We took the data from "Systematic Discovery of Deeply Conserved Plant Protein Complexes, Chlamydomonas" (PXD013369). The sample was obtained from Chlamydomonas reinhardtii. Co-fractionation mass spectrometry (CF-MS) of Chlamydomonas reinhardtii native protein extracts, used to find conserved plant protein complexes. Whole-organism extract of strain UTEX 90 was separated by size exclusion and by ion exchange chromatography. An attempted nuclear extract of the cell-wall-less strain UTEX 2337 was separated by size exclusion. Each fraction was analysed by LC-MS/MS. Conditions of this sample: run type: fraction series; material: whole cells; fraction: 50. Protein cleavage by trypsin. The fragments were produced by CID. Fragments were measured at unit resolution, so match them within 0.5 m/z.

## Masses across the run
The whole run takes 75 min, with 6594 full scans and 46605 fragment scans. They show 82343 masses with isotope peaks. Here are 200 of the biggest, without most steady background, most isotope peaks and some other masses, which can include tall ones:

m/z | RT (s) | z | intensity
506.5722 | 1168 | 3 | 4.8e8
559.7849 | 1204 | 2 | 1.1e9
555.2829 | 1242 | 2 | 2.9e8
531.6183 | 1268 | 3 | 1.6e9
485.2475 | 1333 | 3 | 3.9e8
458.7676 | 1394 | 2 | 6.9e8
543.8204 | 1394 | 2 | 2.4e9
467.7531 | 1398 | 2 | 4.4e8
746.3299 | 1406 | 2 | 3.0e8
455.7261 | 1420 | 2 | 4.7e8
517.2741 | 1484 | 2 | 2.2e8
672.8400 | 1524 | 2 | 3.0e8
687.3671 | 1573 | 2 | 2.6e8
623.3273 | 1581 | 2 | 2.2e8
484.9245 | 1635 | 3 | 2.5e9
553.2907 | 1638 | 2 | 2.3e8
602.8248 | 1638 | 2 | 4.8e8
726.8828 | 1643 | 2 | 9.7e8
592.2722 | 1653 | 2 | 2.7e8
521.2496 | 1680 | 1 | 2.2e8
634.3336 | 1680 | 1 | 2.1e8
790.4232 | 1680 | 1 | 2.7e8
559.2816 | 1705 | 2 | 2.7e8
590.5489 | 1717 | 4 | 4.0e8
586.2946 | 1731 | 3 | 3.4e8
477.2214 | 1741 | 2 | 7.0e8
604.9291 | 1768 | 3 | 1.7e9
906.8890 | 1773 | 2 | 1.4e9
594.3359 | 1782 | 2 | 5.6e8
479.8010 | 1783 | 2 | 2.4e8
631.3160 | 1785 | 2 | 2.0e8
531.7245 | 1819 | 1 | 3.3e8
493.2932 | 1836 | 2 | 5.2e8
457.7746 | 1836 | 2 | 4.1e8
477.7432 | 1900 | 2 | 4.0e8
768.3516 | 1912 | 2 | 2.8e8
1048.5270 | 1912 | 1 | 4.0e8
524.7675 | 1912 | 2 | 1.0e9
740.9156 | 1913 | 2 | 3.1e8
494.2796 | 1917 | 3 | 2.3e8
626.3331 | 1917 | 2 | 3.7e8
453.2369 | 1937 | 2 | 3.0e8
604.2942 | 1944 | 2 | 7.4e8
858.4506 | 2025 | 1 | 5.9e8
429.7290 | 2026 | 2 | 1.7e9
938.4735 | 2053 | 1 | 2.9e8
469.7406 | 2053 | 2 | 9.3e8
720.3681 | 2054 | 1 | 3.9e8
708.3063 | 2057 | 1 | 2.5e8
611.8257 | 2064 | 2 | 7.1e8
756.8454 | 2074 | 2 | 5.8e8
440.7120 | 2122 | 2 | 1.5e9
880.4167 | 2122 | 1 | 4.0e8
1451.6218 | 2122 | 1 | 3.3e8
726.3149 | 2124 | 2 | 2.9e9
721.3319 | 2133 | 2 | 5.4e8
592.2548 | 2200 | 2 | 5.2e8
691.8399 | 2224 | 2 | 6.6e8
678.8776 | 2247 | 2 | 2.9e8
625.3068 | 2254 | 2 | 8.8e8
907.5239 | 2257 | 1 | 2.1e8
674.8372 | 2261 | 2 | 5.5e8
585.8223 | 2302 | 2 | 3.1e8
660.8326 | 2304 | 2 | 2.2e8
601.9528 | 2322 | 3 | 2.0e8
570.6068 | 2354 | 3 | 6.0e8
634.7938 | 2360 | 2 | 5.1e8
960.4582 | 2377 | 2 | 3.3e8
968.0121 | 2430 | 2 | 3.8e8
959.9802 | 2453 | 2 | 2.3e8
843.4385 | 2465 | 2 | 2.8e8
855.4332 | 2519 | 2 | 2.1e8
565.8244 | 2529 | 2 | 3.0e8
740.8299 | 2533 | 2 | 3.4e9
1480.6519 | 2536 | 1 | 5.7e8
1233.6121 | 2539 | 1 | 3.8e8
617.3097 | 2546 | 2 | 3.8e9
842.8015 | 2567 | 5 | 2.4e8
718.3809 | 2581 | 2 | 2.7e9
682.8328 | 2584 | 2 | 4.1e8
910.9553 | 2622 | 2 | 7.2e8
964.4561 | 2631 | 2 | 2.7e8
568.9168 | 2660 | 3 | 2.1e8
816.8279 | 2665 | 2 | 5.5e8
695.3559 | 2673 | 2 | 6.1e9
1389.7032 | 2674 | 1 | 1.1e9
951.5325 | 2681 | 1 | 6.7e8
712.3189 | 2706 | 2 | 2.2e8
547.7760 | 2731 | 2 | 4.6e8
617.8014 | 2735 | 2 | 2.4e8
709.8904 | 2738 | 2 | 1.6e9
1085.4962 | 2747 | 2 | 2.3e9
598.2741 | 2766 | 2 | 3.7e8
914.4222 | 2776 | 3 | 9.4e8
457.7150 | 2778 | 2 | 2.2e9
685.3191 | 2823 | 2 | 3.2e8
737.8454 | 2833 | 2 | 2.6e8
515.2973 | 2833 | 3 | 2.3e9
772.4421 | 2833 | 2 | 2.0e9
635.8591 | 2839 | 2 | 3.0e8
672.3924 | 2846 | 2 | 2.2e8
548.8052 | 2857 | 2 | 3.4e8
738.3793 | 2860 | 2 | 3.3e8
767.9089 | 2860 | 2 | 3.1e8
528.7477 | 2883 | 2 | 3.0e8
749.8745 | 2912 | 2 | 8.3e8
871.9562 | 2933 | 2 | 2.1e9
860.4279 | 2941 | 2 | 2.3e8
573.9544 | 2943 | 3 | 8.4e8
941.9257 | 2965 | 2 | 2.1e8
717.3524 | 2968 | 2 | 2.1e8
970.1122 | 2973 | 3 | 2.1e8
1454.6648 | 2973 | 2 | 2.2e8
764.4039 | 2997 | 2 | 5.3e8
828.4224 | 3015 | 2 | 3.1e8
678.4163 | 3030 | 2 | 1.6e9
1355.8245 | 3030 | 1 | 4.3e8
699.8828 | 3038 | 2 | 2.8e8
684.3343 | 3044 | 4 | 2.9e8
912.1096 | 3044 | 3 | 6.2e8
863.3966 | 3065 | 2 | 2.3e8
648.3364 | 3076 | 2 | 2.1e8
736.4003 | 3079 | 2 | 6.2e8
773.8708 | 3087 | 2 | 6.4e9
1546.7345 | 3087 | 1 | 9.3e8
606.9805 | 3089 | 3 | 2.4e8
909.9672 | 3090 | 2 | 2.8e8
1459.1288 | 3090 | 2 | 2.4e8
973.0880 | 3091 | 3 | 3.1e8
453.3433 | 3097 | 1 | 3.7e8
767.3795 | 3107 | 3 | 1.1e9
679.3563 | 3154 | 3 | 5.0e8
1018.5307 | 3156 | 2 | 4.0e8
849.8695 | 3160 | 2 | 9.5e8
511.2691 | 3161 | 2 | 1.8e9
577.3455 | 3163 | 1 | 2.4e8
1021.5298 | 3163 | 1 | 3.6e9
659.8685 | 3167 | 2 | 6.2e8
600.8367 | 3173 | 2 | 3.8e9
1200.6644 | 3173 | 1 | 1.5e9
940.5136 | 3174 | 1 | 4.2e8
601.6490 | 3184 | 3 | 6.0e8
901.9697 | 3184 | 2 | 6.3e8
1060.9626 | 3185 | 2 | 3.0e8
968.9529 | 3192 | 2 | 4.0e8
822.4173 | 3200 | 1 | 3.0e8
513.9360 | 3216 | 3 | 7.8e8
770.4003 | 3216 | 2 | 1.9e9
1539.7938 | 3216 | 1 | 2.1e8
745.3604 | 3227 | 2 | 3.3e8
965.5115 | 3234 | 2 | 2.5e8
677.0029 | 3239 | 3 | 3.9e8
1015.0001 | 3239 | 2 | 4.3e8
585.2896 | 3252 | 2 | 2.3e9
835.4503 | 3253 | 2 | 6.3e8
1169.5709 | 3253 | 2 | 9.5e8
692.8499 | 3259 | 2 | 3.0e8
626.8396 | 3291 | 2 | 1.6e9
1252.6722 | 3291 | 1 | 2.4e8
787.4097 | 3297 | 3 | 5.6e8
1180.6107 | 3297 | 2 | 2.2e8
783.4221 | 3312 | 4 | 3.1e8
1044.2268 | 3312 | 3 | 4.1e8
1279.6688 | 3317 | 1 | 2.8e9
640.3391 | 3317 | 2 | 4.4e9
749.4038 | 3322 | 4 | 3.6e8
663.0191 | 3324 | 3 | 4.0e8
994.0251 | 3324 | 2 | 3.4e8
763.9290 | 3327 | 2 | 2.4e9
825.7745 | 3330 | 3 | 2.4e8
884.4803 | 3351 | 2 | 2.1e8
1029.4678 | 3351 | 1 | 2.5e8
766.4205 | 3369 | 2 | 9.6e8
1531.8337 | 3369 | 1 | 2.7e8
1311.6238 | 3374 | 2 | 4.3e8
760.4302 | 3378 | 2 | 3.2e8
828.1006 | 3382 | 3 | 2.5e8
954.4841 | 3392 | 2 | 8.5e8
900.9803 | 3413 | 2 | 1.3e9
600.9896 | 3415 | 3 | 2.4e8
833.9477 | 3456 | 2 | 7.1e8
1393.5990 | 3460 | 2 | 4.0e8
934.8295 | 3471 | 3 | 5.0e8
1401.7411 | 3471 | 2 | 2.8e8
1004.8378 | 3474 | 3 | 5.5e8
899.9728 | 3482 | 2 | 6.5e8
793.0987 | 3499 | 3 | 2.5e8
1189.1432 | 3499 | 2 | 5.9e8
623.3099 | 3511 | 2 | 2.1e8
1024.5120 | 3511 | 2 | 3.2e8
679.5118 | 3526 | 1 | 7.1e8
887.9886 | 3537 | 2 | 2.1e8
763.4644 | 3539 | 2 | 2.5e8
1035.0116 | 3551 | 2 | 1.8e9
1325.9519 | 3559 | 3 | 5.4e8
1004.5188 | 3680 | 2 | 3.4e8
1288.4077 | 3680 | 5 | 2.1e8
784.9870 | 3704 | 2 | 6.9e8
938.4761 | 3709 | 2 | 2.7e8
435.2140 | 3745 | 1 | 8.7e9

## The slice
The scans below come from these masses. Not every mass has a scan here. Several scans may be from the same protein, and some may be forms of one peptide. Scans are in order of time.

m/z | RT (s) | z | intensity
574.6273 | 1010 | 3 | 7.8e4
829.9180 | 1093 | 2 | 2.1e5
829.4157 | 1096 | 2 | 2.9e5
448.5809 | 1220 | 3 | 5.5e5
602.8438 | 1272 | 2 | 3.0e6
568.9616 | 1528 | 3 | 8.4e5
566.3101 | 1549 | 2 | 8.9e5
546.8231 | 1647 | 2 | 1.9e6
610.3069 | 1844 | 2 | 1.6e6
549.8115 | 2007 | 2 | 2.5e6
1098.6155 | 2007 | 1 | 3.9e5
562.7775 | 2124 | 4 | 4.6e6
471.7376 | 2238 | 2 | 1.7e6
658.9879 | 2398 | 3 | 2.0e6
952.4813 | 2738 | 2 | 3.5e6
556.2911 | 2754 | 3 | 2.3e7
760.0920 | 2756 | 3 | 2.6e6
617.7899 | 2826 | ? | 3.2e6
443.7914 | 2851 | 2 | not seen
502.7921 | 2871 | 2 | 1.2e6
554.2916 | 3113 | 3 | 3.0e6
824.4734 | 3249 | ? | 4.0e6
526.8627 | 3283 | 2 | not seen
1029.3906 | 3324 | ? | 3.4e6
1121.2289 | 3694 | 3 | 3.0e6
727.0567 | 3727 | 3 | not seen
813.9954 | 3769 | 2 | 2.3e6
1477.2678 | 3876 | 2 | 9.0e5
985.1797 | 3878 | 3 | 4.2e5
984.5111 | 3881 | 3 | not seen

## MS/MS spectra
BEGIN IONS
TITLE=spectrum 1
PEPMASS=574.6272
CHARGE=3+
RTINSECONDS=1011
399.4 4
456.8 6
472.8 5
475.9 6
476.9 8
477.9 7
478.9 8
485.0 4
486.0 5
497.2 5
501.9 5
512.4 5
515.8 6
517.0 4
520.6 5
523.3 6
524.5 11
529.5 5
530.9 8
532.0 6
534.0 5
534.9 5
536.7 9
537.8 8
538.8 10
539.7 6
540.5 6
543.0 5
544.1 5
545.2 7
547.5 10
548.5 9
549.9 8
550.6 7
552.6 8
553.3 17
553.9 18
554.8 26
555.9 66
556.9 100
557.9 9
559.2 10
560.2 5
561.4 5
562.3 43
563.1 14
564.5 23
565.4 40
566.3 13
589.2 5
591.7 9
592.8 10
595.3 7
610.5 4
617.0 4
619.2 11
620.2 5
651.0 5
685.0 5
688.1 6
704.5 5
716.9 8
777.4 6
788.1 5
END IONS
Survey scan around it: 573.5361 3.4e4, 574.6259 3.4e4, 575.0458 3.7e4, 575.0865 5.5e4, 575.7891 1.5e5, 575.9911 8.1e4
Identified fragments: no assignments
Proposed sequence: none found

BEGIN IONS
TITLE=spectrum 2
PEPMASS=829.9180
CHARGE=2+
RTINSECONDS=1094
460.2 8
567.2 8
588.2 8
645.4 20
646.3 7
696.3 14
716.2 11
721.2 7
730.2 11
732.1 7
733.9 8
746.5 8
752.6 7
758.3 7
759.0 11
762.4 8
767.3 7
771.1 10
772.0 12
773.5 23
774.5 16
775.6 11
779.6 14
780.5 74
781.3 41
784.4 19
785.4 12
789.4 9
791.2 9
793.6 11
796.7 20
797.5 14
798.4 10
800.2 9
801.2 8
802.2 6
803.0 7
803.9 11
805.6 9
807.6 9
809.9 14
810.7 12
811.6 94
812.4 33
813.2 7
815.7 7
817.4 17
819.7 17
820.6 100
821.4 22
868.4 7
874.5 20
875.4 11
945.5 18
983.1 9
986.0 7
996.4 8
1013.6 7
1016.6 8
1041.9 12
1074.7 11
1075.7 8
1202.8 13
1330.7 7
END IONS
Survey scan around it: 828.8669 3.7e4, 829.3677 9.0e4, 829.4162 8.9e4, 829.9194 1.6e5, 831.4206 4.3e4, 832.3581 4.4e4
Identified fragments: 820.6 (precursor-H2O^2); 773.5 (y9); 874.5 (y10); 645.4 (y7); 784.4 (b7); 945.5 (y11); 696.3 (b6-NH3); 1202.8 (y13); 785.4 (b7 13C); 1074.7 (y12); 730.2 (y15^2); 875.4 (y10 13C); 1075.7 (y12 13C); 588.2 (y6); 460.2 (y4); 996.4 (b10-NH3); 567.2 (b5-NH3); 767.3 (b7-NH3); 1013.6 (b10); 1330.7 (y14); 868.4 (b8-NH3); 646.3 (y7 13C)
Proposed sequence: QAQQQEATGAGGAAITR at M+1 [0.99]
From: 1-phosphatidylinositol 4-kinase (CHLRE_05g245550v5, A0A2K3DS70)

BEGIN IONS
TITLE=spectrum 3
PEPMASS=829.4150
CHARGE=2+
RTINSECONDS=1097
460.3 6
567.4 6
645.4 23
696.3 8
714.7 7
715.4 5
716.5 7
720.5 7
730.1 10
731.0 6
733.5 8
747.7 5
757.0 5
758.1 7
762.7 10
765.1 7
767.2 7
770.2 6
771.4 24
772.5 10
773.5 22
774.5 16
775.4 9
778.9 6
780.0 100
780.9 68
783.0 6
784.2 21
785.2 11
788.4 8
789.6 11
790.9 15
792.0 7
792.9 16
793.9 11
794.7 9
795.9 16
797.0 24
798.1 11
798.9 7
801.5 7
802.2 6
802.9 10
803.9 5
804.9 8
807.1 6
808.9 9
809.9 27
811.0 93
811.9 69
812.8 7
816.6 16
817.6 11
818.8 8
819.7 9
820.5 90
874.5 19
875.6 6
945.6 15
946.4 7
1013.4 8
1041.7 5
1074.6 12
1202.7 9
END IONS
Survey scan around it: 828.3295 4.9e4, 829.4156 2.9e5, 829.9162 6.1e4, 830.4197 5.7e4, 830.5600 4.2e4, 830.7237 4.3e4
Identified fragments: 820.5 (precursor-H2O^2); 645.4 (y7); 773.5 (y9); 874.5 (y10); 945.6 (y11); 1074.6 (y12); 730.1 (y15^2); 1202.7 (y13); 696.3 (b6-NH3); 1013.4 (b10); 946.4 (y11 13C); 716.5 (y8); 875.6 (y10 13C); 460.3 (y4); 567.4 (b5-NH3)
Proposed sequence: QAQQQEATGAGGAAITR [0.99]
From: 1-phosphatidylinositol 4-kinase (CHLRE_05g245550v5, A0A2K3DS70)

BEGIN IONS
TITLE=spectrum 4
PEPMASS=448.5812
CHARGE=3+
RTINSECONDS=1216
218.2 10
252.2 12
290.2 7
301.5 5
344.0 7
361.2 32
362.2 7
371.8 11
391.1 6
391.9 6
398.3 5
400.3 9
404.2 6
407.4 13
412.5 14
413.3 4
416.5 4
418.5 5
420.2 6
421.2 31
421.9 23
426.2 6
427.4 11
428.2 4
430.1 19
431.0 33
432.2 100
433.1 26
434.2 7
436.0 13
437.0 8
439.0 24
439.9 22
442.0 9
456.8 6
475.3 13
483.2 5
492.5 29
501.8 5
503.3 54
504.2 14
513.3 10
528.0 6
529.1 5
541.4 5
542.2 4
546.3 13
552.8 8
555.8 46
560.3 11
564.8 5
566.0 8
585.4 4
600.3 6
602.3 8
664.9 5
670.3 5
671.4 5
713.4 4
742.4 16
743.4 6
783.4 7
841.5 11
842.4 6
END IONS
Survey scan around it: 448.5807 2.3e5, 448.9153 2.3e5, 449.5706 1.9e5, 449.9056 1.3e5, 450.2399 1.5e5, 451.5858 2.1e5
Identified fragments: 432.2 (y4); 503.3 (y5); 361.2 (y3); 421.2 (b9^2); 492.5 (b11^2); 433.1 (y4 13C); 742.4 (b8); 504.2 (y5 13C); 407.4 (y9-H2O^2); 252.2 (y5^2); 371.8 (b8^2); 841.5 (b9); 513.3 (b5); 602.3 (y6); 362.2 (y3 13C); 290.2 (y2); 743.4 (b8 13C); 600.3 (b6); 842.4 (b9 13C); 456.8 (b10^2); 671.4 (b7)
Proposed sequence: LKAEASAAVAAADR [0.99]
From: 1-phosphatidylinositol 4-kinase (CHLRE_05g245550v5, A0A2K3DS70)

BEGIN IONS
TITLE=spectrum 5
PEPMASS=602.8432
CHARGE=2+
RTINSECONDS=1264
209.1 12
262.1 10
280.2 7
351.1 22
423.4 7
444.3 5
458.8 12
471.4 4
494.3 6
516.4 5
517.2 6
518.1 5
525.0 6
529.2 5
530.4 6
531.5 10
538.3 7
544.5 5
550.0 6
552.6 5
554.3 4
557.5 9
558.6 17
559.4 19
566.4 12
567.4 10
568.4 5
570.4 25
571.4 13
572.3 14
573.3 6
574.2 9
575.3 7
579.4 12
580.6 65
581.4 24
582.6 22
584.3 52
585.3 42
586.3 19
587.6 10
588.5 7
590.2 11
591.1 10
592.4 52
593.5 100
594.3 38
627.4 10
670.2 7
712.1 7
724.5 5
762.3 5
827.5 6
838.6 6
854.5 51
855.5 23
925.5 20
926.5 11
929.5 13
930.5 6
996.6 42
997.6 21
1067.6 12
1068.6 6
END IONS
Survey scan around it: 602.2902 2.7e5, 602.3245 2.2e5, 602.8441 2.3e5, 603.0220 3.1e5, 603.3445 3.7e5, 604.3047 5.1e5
Identified fragments: 593.5 (precursor-H2O^2); 854.5 (y10); 996.6 (y12); 855.5 (y10 13C); 351.1 (b4); 997.6 (y12 13C); 925.5 (y11); 572.3 (b7-H2O); 209.1 (b2); 1067.6 (y13); 458.8 (b11^2); 590.2 (b7); 926.5 (y11 13C); 262.1 (b3-H2O); 280.2 (b3); 1068.6 (y13 13C); 573.3 (b7-H2O 13C); 827.5 (b10-H2O)
Proposed sequence: HAAAPAAALAAAAK [0.99]
From: 1-phosphatidylinositol 4-kinase (CHLRE_05g245550v5, A0A2K3DS70)

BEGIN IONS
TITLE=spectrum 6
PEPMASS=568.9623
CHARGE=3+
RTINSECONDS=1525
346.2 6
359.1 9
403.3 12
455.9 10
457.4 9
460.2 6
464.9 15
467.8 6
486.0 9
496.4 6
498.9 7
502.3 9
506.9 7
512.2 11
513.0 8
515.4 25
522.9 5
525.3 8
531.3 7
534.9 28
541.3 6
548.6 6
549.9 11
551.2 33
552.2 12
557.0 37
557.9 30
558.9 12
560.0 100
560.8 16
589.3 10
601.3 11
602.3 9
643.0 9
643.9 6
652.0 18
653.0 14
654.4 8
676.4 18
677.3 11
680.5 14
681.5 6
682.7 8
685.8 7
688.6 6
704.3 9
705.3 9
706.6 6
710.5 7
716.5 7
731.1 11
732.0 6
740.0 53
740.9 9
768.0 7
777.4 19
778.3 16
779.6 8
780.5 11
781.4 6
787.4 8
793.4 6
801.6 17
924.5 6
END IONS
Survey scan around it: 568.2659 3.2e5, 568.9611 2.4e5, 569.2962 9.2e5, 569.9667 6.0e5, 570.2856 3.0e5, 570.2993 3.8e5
Identified fragments: 515.4 (b11^2); 777.4 (y8); 652.0 (b14^2); 676.4 (y7); 464.9 (b10^2); 680.5 (b15^2); 403.3 (y4); 589.3 (y6); 455.9 (b10-H2O^2); 502.3 (y5); 710.5 (b8); 346.2 (y3); 496.4 (b6)
Proposed sequence: GGRPGALTSMTSSVGAQK [0.99]
From: 1-phosphatidylinositol 4-kinase (CHLRE_05g245550v5, A0A2K3DS70)

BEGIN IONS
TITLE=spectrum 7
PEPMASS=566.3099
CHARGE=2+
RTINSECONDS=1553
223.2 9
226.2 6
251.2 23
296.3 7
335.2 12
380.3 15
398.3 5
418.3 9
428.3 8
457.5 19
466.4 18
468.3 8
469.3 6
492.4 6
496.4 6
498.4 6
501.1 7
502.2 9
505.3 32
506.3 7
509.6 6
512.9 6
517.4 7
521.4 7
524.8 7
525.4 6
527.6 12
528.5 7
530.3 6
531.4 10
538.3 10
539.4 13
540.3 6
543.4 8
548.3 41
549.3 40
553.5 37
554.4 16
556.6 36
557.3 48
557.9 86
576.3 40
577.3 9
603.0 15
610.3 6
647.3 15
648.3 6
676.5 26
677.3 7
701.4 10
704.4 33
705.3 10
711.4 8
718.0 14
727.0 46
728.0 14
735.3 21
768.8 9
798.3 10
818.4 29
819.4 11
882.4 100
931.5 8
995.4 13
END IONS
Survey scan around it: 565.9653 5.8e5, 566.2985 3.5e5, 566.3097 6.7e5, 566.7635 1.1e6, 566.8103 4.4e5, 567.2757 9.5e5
Identified fragments: 557.3 (precursor-H2O^2); 576.3 (y6); 704.4 (y8); 505.3 (y5); 818.4 (y9); 466.4 (y10^2); 647.3 (y7); 819.4 (y9 13C); 798.3 (b9-NH3); 705.3 (y8 13C); 538.3 (b6-H2O); 418.3 (y4); 577.3 (y6 13C); 468.3 (b5-NH3); 428.3 (b4); 931.5 (y10); 506.3 (y5 13C); 296.3 (b3-H2O); 610.3 (b7-NH3); 648.3 (y7 13C)
Proposed sequence: LSLNGAASTAAR [0.99]
From: 1-phosphatidylinositol 4-kinase (CHLRE_05g245550v5, A0A2K3DS70)

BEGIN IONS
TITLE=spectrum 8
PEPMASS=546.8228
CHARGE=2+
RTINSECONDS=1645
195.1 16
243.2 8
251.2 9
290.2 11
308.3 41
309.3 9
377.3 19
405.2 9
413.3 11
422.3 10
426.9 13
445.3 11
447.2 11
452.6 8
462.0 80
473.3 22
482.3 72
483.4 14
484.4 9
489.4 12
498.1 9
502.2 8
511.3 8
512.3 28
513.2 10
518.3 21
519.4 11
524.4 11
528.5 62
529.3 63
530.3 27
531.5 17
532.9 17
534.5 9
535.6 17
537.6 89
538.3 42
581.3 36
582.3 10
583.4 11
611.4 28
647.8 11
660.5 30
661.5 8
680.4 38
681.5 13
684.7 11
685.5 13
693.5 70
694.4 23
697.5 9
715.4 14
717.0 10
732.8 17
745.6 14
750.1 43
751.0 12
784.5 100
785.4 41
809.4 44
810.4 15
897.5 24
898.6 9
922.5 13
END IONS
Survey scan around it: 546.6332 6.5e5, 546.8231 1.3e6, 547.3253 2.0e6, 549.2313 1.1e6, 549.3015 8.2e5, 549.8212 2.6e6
Identified fragments: 537.6 (precursor-H2O^2); 462.0 (y8^2); 482.3 (y4); 809.4 (y7); 680.4 (y6); 581.3 (y5); 512.3 (b5); 611.4 (b6); 518.3 (y9^2); 810.4 (y7 13C); 483.4 (y4 13C); 681.5 (y6 13C); 922.5 (y8); 413.3 (b4); 582.3 (y5 13C); 513.2 (b5 13C); 405.2 (y7^2); 452.6 (y8-H2O^2)
Proposed sequence: GIIEVVPHTK [0.99]
From: 1-phosphatidylinositol 4-kinase (CHLRE_05g245550v5, A0A2K3DS70)

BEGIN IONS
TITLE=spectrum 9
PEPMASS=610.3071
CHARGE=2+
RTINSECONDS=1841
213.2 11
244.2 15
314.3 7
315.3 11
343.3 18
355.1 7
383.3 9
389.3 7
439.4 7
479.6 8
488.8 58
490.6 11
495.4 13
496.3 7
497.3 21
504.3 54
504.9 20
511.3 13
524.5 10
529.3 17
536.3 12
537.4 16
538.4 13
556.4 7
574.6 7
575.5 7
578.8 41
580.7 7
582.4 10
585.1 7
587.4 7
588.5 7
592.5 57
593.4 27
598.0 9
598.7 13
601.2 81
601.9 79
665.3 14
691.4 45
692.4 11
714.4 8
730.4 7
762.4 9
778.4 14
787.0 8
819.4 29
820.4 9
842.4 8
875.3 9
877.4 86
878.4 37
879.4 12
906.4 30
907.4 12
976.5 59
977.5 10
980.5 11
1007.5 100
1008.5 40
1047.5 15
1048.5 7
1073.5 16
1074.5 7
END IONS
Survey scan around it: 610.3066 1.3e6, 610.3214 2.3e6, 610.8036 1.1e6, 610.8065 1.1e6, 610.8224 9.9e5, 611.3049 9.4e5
Identified fragments: 877.4 (y7); 601.2 (precursor-H2O^2); 976.5 (y8); 488.8 (y8^2); 691.4 (y6); 878.4 (y7 13C); 343.3 (b4); 529.3 (b5); 244.2 (b3); 1047.5 (y9); 511.3 (b5-H2O); 315.3 (a4); 692.4 (y6 13C); 524.5 (y9^2); 977.5 (y8 13C); 1048.5 (y9 13C); 389.3 (y3); 730.4 (b7); 439.4 (y7^2); 587.4 (y5-NH3)
Proposed sequence: TAAVWSNTVDR [0.99]
From: 1-phosphatidylinositol 4-kinase (CHLRE_05g245550v5, A0A2K3DS70)

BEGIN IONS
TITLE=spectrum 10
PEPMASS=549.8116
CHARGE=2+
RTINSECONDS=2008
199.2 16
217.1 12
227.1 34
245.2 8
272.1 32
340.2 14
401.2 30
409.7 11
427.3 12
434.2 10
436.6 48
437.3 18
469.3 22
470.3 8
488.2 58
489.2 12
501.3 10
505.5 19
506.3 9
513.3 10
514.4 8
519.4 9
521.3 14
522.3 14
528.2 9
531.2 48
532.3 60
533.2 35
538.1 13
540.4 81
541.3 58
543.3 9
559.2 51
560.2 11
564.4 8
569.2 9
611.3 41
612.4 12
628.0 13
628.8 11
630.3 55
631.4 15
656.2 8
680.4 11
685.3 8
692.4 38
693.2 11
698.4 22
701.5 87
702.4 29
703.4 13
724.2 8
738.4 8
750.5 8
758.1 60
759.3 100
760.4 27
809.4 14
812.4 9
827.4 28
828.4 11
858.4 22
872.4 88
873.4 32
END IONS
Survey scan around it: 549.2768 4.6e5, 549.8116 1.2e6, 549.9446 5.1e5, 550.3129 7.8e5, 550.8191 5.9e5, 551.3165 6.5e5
Identified fragments: 759.3 (y7); 872.4 (y8); 488.2 (y4); 630.3 (y6); 559.2 (y5); 436.6 (y8^2); 611.3 (b6); 227.1 (b2); 873.4 (y8 13C); 272.1 (y2); 401.2 (y3); 827.4 (b8); 760.4 (y7 13C); 698.4 (b7); 469.3 (b4); 199.2 (a2); 631.4 (y6 13C); 340.2 (b3); 809.4 (b8-H2O); 489.2 (y4 13C); 612.4 (b6 13C); 680.4 (b7-H2O); 560.2 (y5 13C); 828.4 (b8 13C)
Proposed sequence: LLIEAASEPR [0.99]
From: 1-phosphatidylinositol 4-kinase (CHLRE_05g245550v5, A0A2K3DS70)

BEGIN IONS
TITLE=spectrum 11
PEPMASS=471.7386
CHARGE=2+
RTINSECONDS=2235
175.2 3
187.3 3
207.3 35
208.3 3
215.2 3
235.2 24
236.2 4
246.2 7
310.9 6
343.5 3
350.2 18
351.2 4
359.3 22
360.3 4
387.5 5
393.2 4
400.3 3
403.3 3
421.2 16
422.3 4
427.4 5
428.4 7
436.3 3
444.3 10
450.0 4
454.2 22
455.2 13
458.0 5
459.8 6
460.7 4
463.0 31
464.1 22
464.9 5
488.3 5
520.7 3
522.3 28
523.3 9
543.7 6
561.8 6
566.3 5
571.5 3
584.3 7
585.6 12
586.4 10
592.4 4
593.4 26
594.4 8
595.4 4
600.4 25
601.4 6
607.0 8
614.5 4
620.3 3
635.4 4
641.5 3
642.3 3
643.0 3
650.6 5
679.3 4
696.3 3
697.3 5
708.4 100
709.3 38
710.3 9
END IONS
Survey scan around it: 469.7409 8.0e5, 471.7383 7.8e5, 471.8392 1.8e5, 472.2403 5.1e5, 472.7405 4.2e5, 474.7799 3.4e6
Identified fragments: 708.4 (y6); 709.3 (y6 13C); 207.3 (a2); 463.0 (precursor-H2O^2); 522.3 (y4); 593.4 (y5); 235.2 (b2); 359.3 (y3); 350.2 (b3); 421.2 (b4); 523.3 (y4 13C); 594.4 (y5 13C); 584.3 (b5); 246.2 (y2); 697.3 (b6); 566.3 (b5-H2O); 422.3 (b4 13C); 360.3 (y3 13C); 679.3 (b6-H2O); 351.2 (b3 13C); 175.2 (y1); 403.3 (b4-H2O)
Proposed sequence: SFDAYLAR [0.99]
From: 1-phosphatidylinositol 4-kinase (CHLRE_05g245550v5, A0A2K3DS70)

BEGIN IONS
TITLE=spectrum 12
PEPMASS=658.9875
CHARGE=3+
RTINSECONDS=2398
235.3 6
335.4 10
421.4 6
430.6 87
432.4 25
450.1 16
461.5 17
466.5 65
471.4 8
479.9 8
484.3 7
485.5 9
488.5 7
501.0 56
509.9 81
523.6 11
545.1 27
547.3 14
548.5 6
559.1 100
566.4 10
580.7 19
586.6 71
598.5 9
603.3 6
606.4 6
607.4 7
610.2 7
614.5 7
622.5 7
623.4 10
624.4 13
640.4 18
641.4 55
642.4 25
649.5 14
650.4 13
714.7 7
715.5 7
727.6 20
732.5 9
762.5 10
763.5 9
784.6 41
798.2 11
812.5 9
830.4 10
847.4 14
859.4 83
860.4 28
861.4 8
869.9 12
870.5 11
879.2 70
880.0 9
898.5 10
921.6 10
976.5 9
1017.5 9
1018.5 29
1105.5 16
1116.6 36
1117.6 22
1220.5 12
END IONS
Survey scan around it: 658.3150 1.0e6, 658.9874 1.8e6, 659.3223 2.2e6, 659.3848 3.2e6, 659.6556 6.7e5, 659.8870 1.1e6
Identified fragments: 559.1 (b10^2); 430.6 (y7^2); 859.4 (y7); 586.6 (y15^3); 879.2 (y15^2); 1116.6 (b10); 860.4 (y7 13C); 1117.6 (b10 13C); 450.1 (y3); 547.3 (y4); 335.4 (y2); 830.4 (y14^2); 762.5 (y6); 1017.5 (b9); 598.5 (b11-H2O^2 or a6); 479.9 (y8^2); 607.4 (b11^2); 610.2 (y16^3); 548.5 (y4 13C)
Proposed sequence: FAPGRPDLYVPTNPDC(cam)R [0.99]
From: 1-phosphatidylinositol 4-kinase (CHLRE_05g245550v5, A0A2K3DS70)

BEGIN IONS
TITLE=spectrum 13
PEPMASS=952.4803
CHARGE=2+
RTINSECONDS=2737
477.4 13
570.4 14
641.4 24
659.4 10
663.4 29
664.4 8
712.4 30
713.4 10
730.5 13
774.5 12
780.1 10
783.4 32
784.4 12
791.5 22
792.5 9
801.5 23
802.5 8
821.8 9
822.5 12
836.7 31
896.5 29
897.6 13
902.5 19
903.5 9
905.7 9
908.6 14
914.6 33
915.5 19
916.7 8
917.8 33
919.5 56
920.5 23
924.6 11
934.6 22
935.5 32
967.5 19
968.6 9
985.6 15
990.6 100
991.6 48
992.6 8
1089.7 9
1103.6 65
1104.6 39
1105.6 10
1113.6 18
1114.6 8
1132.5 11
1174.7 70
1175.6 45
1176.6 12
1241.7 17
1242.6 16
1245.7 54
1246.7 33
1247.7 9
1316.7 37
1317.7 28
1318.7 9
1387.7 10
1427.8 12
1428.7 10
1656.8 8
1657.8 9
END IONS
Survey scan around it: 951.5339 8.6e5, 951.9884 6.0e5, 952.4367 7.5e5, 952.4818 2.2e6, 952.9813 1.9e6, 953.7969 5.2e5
Identified fragments: 990.6 (y10); 1174.7 (y12); 1103.6 (y11); 919.5 (y9); 1245.7 (y13); 991.6 (y10 13C); 1175.6 (y12 13C); 1104.6 (y11 13C); 1316.7 (y14); 914.6 (b11); 1246.7 (y13 13C); 783.4 (b10-H2O); 836.7 (y19^2); 712.4 (b9-H2O); 896.5 (b11-H2O); 663.4 (y7); 1317.7 (y14 13C); 641.4 (b8-H2O); 920.5 (y9 13C); 801.5 (b10); 791.5 (y8); 915.5 (b11 13C); 967.5 (b12-H2O); 1113.6 (b13); 1241.7 (b14); 1242.6 (b14 13C); 985.6 (b12); 570.4 (b7-H2O); 730.5 (b9); 897.6 (b11-H2O 13C); 477.4 (y5); 1427.8 (b16); 784.4 (b10-H2O 13C); 774.5 (y8-NH3); 1428.7 (b16 13C); 1387.7 (y15); 659.4 (b8); 780.1 (y18^2); 713.4 (b9-H2O 13C); 1657.8 (b19 13C); 792.5 (y8 13C); 968.6 (b12-H2O 13C); 1656.8 (b19); 664.4 (y7 13C); 1114.6 (b13 13C); 802.5 (b10 13C)
Proposed sequence: TMLGGGAAAALAQQGESAATK [0.99]
From: 1-phosphatidylinositol 4-kinase (CHLRE_05g245550v5, A0A2K3DS70)

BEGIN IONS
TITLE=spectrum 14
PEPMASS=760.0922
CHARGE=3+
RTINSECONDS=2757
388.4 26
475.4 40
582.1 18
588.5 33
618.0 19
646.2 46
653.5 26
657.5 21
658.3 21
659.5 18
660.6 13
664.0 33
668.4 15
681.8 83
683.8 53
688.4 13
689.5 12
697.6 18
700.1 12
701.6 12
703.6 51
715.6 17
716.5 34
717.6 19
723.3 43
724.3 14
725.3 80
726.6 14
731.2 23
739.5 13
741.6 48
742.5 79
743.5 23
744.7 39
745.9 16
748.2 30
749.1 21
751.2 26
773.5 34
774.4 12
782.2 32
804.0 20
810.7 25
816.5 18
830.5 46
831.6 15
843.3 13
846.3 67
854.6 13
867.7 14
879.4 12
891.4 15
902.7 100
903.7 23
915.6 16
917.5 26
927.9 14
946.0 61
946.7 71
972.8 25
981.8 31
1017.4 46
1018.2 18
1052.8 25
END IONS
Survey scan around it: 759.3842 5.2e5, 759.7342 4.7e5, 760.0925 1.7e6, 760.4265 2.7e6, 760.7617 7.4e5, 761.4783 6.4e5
Identified fragments: 902.7 (b20^2); 681.8 (b14^2); 725.3 (b15^2); 846.3 (b19^2); 946.0 (b21^2); 703.6 (y23^3); 741.6 (y24^3); 646.2 (b13^2); 830.5 (y10); 1017.4 (b23^2); 475.4 (y5); 716.5 (y8); 773.5 (y9); 588.5 (y6); 782.2 (b17^2); 981.8 (b22^2); 388.4 (y4); 917.5 (y11); 810.7 (b18^2); 972.8 (b22-H2O^2); 1052.8 (b24^2); 717.6 (y8 13C); 659.5 (y7); 582.1 (b11^2); 831.6 (y10 13C); 774.4 (y9 13C)
Proposed sequence: GLLLLRPQEAAAGASGGGALSAAAR [0.99]
From: 1-phosphatidylinositol 4-kinase (CHLRE_05g245550v5, A0A2K3DS70)

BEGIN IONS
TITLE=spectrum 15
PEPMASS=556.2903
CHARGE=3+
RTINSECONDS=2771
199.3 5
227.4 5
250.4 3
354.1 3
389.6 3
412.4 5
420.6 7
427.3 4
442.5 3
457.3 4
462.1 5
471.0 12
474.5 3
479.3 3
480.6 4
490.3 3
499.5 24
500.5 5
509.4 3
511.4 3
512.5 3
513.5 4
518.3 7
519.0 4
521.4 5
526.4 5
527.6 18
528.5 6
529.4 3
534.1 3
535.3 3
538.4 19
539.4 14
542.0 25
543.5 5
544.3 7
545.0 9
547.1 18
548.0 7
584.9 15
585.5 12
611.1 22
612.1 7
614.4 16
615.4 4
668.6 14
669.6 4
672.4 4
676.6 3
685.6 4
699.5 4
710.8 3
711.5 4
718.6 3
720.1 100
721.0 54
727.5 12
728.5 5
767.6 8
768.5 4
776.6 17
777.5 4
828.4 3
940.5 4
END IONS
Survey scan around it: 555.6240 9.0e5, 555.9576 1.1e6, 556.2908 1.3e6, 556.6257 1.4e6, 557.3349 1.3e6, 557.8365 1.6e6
Identified fragments: 499.5 (y5); 527.6 (b9^2); 614.4 (y6); 584.9 (b10^2); 727.5 (y7); 471.0 (b8^2); 728.5 (y7 13C); 500.5 (y5 13C); 699.5 (b6); 615.4 (y6 13C); 940.5 (b8)
Proposed sequence: LSHEMTQLLDPGGLR [0.99]
From: 1-phosphatidylinositol 4-kinase (CHLRE_05g245550v5, A0A2K3DS70)

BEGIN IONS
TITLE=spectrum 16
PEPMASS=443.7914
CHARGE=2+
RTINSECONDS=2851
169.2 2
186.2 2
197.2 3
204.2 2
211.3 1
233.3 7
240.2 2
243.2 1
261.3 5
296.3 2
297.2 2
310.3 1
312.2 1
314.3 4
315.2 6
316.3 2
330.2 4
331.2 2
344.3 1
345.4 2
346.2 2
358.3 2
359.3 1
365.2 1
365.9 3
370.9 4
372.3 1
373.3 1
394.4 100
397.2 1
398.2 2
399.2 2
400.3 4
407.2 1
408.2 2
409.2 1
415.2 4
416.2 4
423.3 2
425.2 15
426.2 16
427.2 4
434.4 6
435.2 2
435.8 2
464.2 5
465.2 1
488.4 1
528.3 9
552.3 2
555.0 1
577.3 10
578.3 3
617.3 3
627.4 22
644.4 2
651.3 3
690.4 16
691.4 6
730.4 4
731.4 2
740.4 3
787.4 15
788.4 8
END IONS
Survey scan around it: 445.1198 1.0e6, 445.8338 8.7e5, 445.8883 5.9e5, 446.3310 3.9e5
Identified fragments: 394.4 (y7^2); 690.4 (y6); 787.4 (y7); 577.3 (y5); 788.4 (y7 13C); 691.4 (y6 13C); 464.2 (y4); 578.3 (y5 13C); 197.2 (b2); 740.4 (b7); 169.2 (a2); 465.2 (y4 13C)
Proposed sequence: VPILVAFK [0.90]
From: 1-phosphatidylinositol 4-kinase (CHLRE_05g245550v5, A0A2K3DS70)

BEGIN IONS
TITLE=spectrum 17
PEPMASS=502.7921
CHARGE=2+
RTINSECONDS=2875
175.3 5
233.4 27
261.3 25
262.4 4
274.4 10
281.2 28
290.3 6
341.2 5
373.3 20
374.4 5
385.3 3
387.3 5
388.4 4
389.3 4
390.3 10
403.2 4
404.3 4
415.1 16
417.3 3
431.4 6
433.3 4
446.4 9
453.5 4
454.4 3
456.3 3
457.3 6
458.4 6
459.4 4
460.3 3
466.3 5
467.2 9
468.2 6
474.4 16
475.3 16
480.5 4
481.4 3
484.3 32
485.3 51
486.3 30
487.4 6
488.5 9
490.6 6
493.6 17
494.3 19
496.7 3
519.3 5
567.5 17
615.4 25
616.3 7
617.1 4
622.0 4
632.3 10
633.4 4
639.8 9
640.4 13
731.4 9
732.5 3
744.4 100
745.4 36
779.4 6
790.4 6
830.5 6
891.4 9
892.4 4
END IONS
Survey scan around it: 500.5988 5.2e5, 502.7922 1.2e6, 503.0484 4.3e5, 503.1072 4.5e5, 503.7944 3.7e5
Identified fragments: 744.4 (y6); 745.4 (y6 13C); 486.3 (y4); 233.4 (a2); 261.3 (b2); 615.4 (y5); 373.3 (y3); 274.4 (y2); 632.3 (b5); 390.3 (b3); 446.4 (y7^2); 891.4 (y7); 731.4 (b6); 616.3 (y5 13C); 830.5 (b7); 487.4 (y4 13C); 519.3 (b4); 374.4 (y3 13C); 175.3 (y1); 892.4 (y7 13C); 633.4 (b5 13C); 732.5 (b6 13C)
Proposed sequence: LFEELVVR [0.99]
From: 1-phosphatidylinositol 4-kinase (CHLRE_05g245550v5, A0A2K3DS70)

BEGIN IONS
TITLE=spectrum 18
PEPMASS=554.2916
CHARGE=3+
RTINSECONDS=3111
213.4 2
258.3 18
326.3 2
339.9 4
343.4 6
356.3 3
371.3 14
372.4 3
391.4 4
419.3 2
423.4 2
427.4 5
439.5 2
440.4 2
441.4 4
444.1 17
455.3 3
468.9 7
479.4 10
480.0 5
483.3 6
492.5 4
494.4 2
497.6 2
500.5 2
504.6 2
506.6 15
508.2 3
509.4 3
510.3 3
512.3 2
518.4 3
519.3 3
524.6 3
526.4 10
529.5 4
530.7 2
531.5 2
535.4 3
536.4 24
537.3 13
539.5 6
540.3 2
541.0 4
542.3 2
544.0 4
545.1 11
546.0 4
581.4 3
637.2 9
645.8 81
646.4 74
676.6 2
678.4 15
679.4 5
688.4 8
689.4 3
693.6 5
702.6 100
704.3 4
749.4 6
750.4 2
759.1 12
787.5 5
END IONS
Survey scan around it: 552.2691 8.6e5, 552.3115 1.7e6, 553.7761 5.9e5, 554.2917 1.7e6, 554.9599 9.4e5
Identified fragments: 702.6 (y12^2); 645.8 (y11^2); 258.3 (b3); 444.1 (y8^2); 506.6 (y13^3); 678.4 (y6); 371.3 (b4); 759.1 (y13^2); 479.4 (y9^2); 637.2 (y11-H2O^2 or y11-NH3^2); 749.4 (y7); 679.4 (y6 13C); 581.4 (y5); 372.4 (b4 13C); 750.4 (y7 13C); 494.4 (y4)
Proposed sequence: SGLLWFAHAPSFTAR [0.99]
From: 1-phosphatidylinositol 4-kinase (CHLRE_05g245550v5, A0A2K3DS70)

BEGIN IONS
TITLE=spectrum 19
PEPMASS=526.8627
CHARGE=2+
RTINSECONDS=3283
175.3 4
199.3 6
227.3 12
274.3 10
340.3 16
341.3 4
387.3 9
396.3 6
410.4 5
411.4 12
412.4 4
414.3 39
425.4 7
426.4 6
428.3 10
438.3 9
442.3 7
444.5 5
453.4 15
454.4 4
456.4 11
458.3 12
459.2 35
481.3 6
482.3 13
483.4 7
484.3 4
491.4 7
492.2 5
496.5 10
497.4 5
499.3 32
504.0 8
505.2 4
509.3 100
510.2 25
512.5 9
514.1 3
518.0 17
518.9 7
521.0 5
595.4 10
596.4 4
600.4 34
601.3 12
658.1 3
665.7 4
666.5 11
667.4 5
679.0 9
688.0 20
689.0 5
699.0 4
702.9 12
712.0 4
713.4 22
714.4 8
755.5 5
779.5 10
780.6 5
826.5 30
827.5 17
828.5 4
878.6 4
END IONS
Identified fragments: 414.3 (y8^2); 600.4 (y6); 826.5 (y8); 713.4 (y7); 518.0 (precursor-H2O^2); 827.5 (y8 13C); 340.3 (b3); 453.4 (b4); 458.3 (y4); 601.3 (y6 13C); 227.3 (b2); 666.5 (b7); 595.4 (b6); 274.3 (y2); 779.5 (b8); 387.3 (y3); 714.4 (y7 13C); 425.4 (a4); 199.3 (a2); 667.4 (b7 13C); 780.6 (b8 13C); 878.6 (b9); 454.4 (b4 13C); 596.4 (b6 13C)
Proposed sequence: LLLLAAALVR [0.99]
From: 1-phosphatidylinositol 4-kinase (CHLRE_05g245550v5, A0A2K3DS70)

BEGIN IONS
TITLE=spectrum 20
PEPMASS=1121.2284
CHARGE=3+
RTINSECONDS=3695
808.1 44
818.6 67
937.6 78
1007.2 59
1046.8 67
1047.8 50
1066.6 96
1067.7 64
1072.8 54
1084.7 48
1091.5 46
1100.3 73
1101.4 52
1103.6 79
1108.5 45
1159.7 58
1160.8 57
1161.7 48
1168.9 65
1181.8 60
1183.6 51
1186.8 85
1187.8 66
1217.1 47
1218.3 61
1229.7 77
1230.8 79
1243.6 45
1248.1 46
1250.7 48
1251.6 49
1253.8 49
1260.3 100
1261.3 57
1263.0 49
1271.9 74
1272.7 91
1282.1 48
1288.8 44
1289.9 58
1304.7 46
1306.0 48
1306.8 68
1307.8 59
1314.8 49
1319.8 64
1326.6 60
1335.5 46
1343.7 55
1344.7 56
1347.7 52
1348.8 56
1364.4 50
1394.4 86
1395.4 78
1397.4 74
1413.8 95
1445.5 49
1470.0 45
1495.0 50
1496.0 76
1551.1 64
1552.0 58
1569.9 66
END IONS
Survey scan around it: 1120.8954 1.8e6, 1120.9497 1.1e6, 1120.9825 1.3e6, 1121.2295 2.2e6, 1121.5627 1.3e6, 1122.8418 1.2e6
Identified fragments: 1394.4 (y25^2); 1271.9 (b23^2); 1100.3 (y19^2); 1306.8 (y12); 818.6 (y8); 1181.8 (y20^2); 1007.2 (y18^2); 1307.8 (y12 13C); 1159.7 (y11); 1347.7 (b13); 1217.1 (y21^2)
Proposed sequence: VLAGMTPVSAAYWNAENDYFNQVTSISGILK at M+2 [0.90]
From: 1-phosphatidylinositol 4-kinase (CHLRE_05g245550v5, A0A2K3DS70)

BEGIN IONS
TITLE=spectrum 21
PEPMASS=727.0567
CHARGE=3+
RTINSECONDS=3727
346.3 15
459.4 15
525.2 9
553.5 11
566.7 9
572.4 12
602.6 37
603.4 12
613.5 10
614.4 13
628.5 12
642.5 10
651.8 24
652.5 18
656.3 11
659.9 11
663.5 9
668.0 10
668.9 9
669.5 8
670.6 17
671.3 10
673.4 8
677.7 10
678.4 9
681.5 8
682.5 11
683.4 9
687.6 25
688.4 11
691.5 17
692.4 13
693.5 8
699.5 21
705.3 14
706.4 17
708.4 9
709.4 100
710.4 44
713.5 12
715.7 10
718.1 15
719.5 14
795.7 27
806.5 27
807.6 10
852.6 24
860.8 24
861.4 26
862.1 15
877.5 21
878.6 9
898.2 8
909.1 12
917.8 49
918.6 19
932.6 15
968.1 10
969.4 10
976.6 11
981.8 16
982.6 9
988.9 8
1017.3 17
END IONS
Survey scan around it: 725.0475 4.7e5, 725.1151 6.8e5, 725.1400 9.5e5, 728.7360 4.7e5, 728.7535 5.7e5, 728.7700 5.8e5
Identified fragments: 917.8 (b17^2); 602.6 (b11^2); 806.5 (y7); 687.6 (b13^2); 877.5 (y8); 1017.3 (b19^2); 981.8 (b18^2); 459.4 (y4); 346.3 (y3); 719.5 (y6); 572.4 (y5); 976.6 (y9); 969.4 (b9); 807.6 (y7 13C); 878.6 (y8 13C); 681.5 (b6-NH3)
Proposed sequence: HNFIVSEAAYAVASFILQAK [0.99]
From: 1-phosphatidylinositol 4-kinase (CHLRE_05g245550v5, A0A2K3DS70)

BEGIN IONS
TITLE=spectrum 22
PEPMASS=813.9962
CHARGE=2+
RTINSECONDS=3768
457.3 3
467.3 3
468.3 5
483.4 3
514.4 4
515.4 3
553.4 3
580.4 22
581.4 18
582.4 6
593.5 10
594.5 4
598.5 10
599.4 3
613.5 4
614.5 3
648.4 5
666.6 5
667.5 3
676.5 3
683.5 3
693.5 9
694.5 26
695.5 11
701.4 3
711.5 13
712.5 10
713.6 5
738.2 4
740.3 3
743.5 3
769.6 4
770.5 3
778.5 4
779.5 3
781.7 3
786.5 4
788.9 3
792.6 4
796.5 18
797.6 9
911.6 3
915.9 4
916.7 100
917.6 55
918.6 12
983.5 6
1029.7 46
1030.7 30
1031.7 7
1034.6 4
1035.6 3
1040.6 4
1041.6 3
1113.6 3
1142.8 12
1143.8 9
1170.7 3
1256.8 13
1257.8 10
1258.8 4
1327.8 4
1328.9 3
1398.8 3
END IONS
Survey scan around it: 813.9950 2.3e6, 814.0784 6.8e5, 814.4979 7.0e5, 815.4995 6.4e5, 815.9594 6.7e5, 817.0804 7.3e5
Identified fragments: 916.7 (y8); 917.6 (y8 13C); 1029.7 (y9); 1030.7 (y9 13C); 694.5 (b7-NH3); 580.4 (b6-H2O); 711.5 (b7); 1256.8 (y11); 1142.8 (y10); 695.5 (b7-NH3 13C); 593.5 (y5); 598.5 (b6); 1257.8 (y11 13C); 1143.8 (y10 13C); 693.5 (b7-H2O); 468.3 (b5-NH3); 594.5 (y5 13C); 1034.6 (b10); 1327.8 (y12); 683.5 (a7); 599.4 (b6 13C); 1328.9 (y12 13C); 457.3 (a5); 1035.6 (b10 13C); 467.3 (b5-H2O)
Proposed sequence: EVAANLLPLISFVLK [0.99]
From: 1-phosphatidylinositol 4-kinase (CHLRE_05g245550v5, A0A2K3DS70)

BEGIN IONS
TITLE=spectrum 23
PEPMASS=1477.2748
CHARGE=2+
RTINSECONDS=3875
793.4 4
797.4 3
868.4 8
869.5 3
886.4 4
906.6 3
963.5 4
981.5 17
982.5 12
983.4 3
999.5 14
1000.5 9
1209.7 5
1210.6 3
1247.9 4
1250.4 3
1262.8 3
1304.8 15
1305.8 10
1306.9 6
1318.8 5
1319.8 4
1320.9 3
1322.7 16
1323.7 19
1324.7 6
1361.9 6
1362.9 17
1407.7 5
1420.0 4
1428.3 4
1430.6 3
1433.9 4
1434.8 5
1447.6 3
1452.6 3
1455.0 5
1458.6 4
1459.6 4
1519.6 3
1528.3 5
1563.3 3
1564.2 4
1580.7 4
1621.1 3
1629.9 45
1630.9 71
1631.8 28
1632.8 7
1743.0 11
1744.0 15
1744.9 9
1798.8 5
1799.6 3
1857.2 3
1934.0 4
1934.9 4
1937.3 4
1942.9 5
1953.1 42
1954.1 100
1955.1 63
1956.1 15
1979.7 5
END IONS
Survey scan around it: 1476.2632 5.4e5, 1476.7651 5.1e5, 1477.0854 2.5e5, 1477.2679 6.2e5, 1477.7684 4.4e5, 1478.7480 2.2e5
Identified fragments: 1629.9 (y14); 1953.1 (y17); 981.5 (b14-H2O); 1322.7 (b17); 1744.0 (y15 13C); 999.5 (b14); 982.5 (b14-H2O 13C); 1743.0 (y15); 1000.5 (b14 13C); 868.4 (b13-H2O); 1318.8 (y11); 1209.7 (b16); 793.4 (y6); 1247.9 (y10); 1319.8 (y11 13C); 1433.9 (y12); 886.4 (b13); 1210.6 (b16 13C); 869.5 (b13-H2O 13C); 906.6 (y7); 797.4 (b12-H2O)
Proposed sequence: SDAAGGGGGGAGALPLLPVDAEVLLTWMVEK at M+2 [0.90]
From: 1-phosphatidylinositol 4-kinase (CHLRE_05g245550v5, A0A2K3DS70)

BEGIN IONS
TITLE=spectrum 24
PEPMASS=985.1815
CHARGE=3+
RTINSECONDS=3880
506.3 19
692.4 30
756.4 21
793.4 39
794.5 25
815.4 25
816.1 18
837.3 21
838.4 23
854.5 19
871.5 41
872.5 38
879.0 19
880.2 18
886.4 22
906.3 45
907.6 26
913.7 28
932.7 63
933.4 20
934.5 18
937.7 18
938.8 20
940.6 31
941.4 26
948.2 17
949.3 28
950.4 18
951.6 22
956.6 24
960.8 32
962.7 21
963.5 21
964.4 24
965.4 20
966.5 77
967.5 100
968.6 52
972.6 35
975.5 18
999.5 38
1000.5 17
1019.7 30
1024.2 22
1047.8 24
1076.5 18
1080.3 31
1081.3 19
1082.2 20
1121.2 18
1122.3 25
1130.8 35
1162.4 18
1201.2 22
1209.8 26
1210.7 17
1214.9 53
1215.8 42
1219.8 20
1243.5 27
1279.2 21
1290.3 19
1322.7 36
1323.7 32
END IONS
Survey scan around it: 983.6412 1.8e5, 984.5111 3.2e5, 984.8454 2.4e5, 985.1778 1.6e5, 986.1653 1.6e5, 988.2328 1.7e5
Identified fragments: 967.5 (b23^2); 1214.9 (b27-H2O^2); 906.3 (y7); 793.4 (y6); 999.5 (b14); 1322.7 (b17); 1130.8 (b26^2); 1323.7 (b17 13C); 1080.3 (b25^2); 1019.7 (y8); 692.4 (y5); 1209.8 (b16 or y24-H2O^2); 794.5 (y6 13C); 815.4 (b12); 886.4 (b13); 506.3 (y4); 1000.5 (b14 13C)
Proposed sequence: SDAAGGGGGGAGALPLLPVDAEVLLTWMVEK at M+2 [0.90]
From: 1-phosphatidylinositol 4-kinase (CHLRE_05g245550v5, A0A2K3DS70)

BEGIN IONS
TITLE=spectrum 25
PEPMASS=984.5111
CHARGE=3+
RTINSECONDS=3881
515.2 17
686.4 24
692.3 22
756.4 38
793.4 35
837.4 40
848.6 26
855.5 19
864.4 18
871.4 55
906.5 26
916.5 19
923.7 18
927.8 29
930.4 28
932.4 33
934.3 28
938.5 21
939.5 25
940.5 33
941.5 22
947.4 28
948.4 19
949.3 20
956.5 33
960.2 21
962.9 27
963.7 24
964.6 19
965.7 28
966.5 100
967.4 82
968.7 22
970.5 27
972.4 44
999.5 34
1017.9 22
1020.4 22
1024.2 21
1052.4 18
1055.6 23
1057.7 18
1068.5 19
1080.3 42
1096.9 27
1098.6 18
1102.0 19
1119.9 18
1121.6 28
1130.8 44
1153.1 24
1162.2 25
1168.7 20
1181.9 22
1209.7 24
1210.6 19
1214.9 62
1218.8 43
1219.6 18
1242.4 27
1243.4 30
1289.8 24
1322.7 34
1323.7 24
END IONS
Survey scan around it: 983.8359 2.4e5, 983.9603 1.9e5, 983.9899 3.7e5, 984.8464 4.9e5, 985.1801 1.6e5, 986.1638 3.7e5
Identified fragments: 1214.9 (b27-H2O^2); 1130.8 (b26^2); 1218.8 (y24^2); 1080.3 (b25^2); 793.4 (y6); 1322.7 (b17); 999.5 (b14); 906.5 (y7); 1323.7 (b17 13C); 1209.7 (b16); 692.3 (y5); 1210.6 (b16 13C)
Proposed sequence: SDAAGGGGGGAGALPLLPVDAEVLLTWMVEK [0.90]
From: 1-phosphatidylinositol 4-kinase (CHLRE_05g245550v5, A0A2K3DS70)

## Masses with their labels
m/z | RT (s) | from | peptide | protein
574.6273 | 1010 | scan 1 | unknown | -
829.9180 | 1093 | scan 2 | QAQQQEATGAGGAAITR at M+1 | 1-phosphatidylinositol 4-kinase (A0A2K3DS70)
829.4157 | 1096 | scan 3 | QAQQQEATGAGGAAITR | 1-phosphatidylinositol 4-kinase (A0A2K3DS70)
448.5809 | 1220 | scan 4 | LKAEASAAVAAADR | 1-phosphatidylinositol 4-kinase (A0A2K3DS70)
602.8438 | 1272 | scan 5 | HAAAPAAALAAAAK | 1-phosphatidylinositol 4-kinase (A0A2K3DS70)
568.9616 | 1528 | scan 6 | GGRPGALTSMTSSVGAQK | 1-phosphatidylinositol 4-kinase (A0A2K3DS70)
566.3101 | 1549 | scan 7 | LSLNGAASTAAR | 1-phosphatidylinositol 4-kinase (A0A2K3DS70)
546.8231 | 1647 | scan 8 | GIIEVVPHTK | 1-phosphatidylinositol 4-kinase (A0A2K3DS70)
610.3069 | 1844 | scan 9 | TAAVWSNTVDR | 1-phosphatidylinositol 4-kinase (A0A2K3DS70)
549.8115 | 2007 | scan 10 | LLIEAASEPR | 1-phosphatidylinositol 4-kinase (A0A2K3DS70)
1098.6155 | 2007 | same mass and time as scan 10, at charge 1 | LLIEAASEPR | 1-phosphatidylinositol 4-kinase (A0A2K3DS70)
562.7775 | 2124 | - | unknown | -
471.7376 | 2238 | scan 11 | SFDAYLAR | 1-phosphatidylinositol 4-kinase (A0A2K3DS70)
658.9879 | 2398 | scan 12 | FAPGRPDLYVPTNPDC(cam)R | 1-phosphatidylinositol 4-kinase (A0A2K3DS70)
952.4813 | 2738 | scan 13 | TMLGGGAAAALAQQGESAATK | 1-phosphatidylinositol 4-kinase (A0A2K3DS70)
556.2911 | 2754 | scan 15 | LSHEMTQLLDPGGLR | 1-phosphatidylinositol 4-kinase (A0A2K3DS70)
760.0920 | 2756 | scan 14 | GLLLLRPQEAAAGASGGGALSAAAR | 1-phosphatidylinositol 4-kinase (A0A2K3DS70)
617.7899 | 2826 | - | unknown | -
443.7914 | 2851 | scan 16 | VPILVAFK | 1-phosphatidylinositol 4-kinase (A0A2K3DS70)
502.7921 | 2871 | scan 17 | LFEELVVR | 1-phosphatidylinositol 4-kinase (A0A2K3DS70)
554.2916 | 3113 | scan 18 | SGLLWFAHAPSFTAR | 1-phosphatidylinositol 4-kinase (A0A2K3DS70)
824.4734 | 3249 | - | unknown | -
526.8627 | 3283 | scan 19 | LLLLAAALVR | 1-phosphatidylinositol 4-kinase (A0A2K3DS70)
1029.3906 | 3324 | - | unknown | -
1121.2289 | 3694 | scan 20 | VLAGMTPVSAAYWNAENDYFNQVTSISGILK at M+2 | 1-phosphatidylinositol 4-kinase (A0A2K3DS70)
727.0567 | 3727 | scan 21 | HNFIVSEAAYAVASFILQAK | 1-phosphatidylinositol 4-kinase (A0A2K3DS70)
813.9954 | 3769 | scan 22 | EVAANLLPLISFVLK | 1-phosphatidylinositol 4-kinase (A0A2K3DS70)
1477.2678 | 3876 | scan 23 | SDAAGGGGGGAGALPLLPVDAEVLLTWMVEK at M+2 | 1-phosphatidylinositol 4-kinase (A0A2K3DS70)
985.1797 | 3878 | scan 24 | SDAAGGGGGGAGALPLLPVDAEVLLTWMVEK at M+2 | 1-phosphatidylinositol 4-kinase (A0A2K3DS70)
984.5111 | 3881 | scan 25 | SDAAGGGGGGAGALPLLPVDAEVLLTWMVEK | 1-phosphatidylinositol 4-kinase (A0A2K3DS70)

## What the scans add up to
- Scans 2, 3, 4, 5, 6, 7, 8, 9, 10, 11, 12, 13, 14, 15, 16, 17, 18, 19, 20, 21, 22, 23, 24 and 25: 21 peptides of 1-phosphatidylinositol 4-kinase (CHLRE_05g245550v5, A0A2K3DS70). These scans cover residues 55-69, 185-215, 251-281, 323-339, 351-375, 691-704, 793-822, 983-1004, 1471-1481, 1632-1646, 1805-1814, 1962-1992, 2010-2026, 2044-2051, 2116-2125, 2159-2178, 2219-2233 and 2240-2247 of its 2328 residues.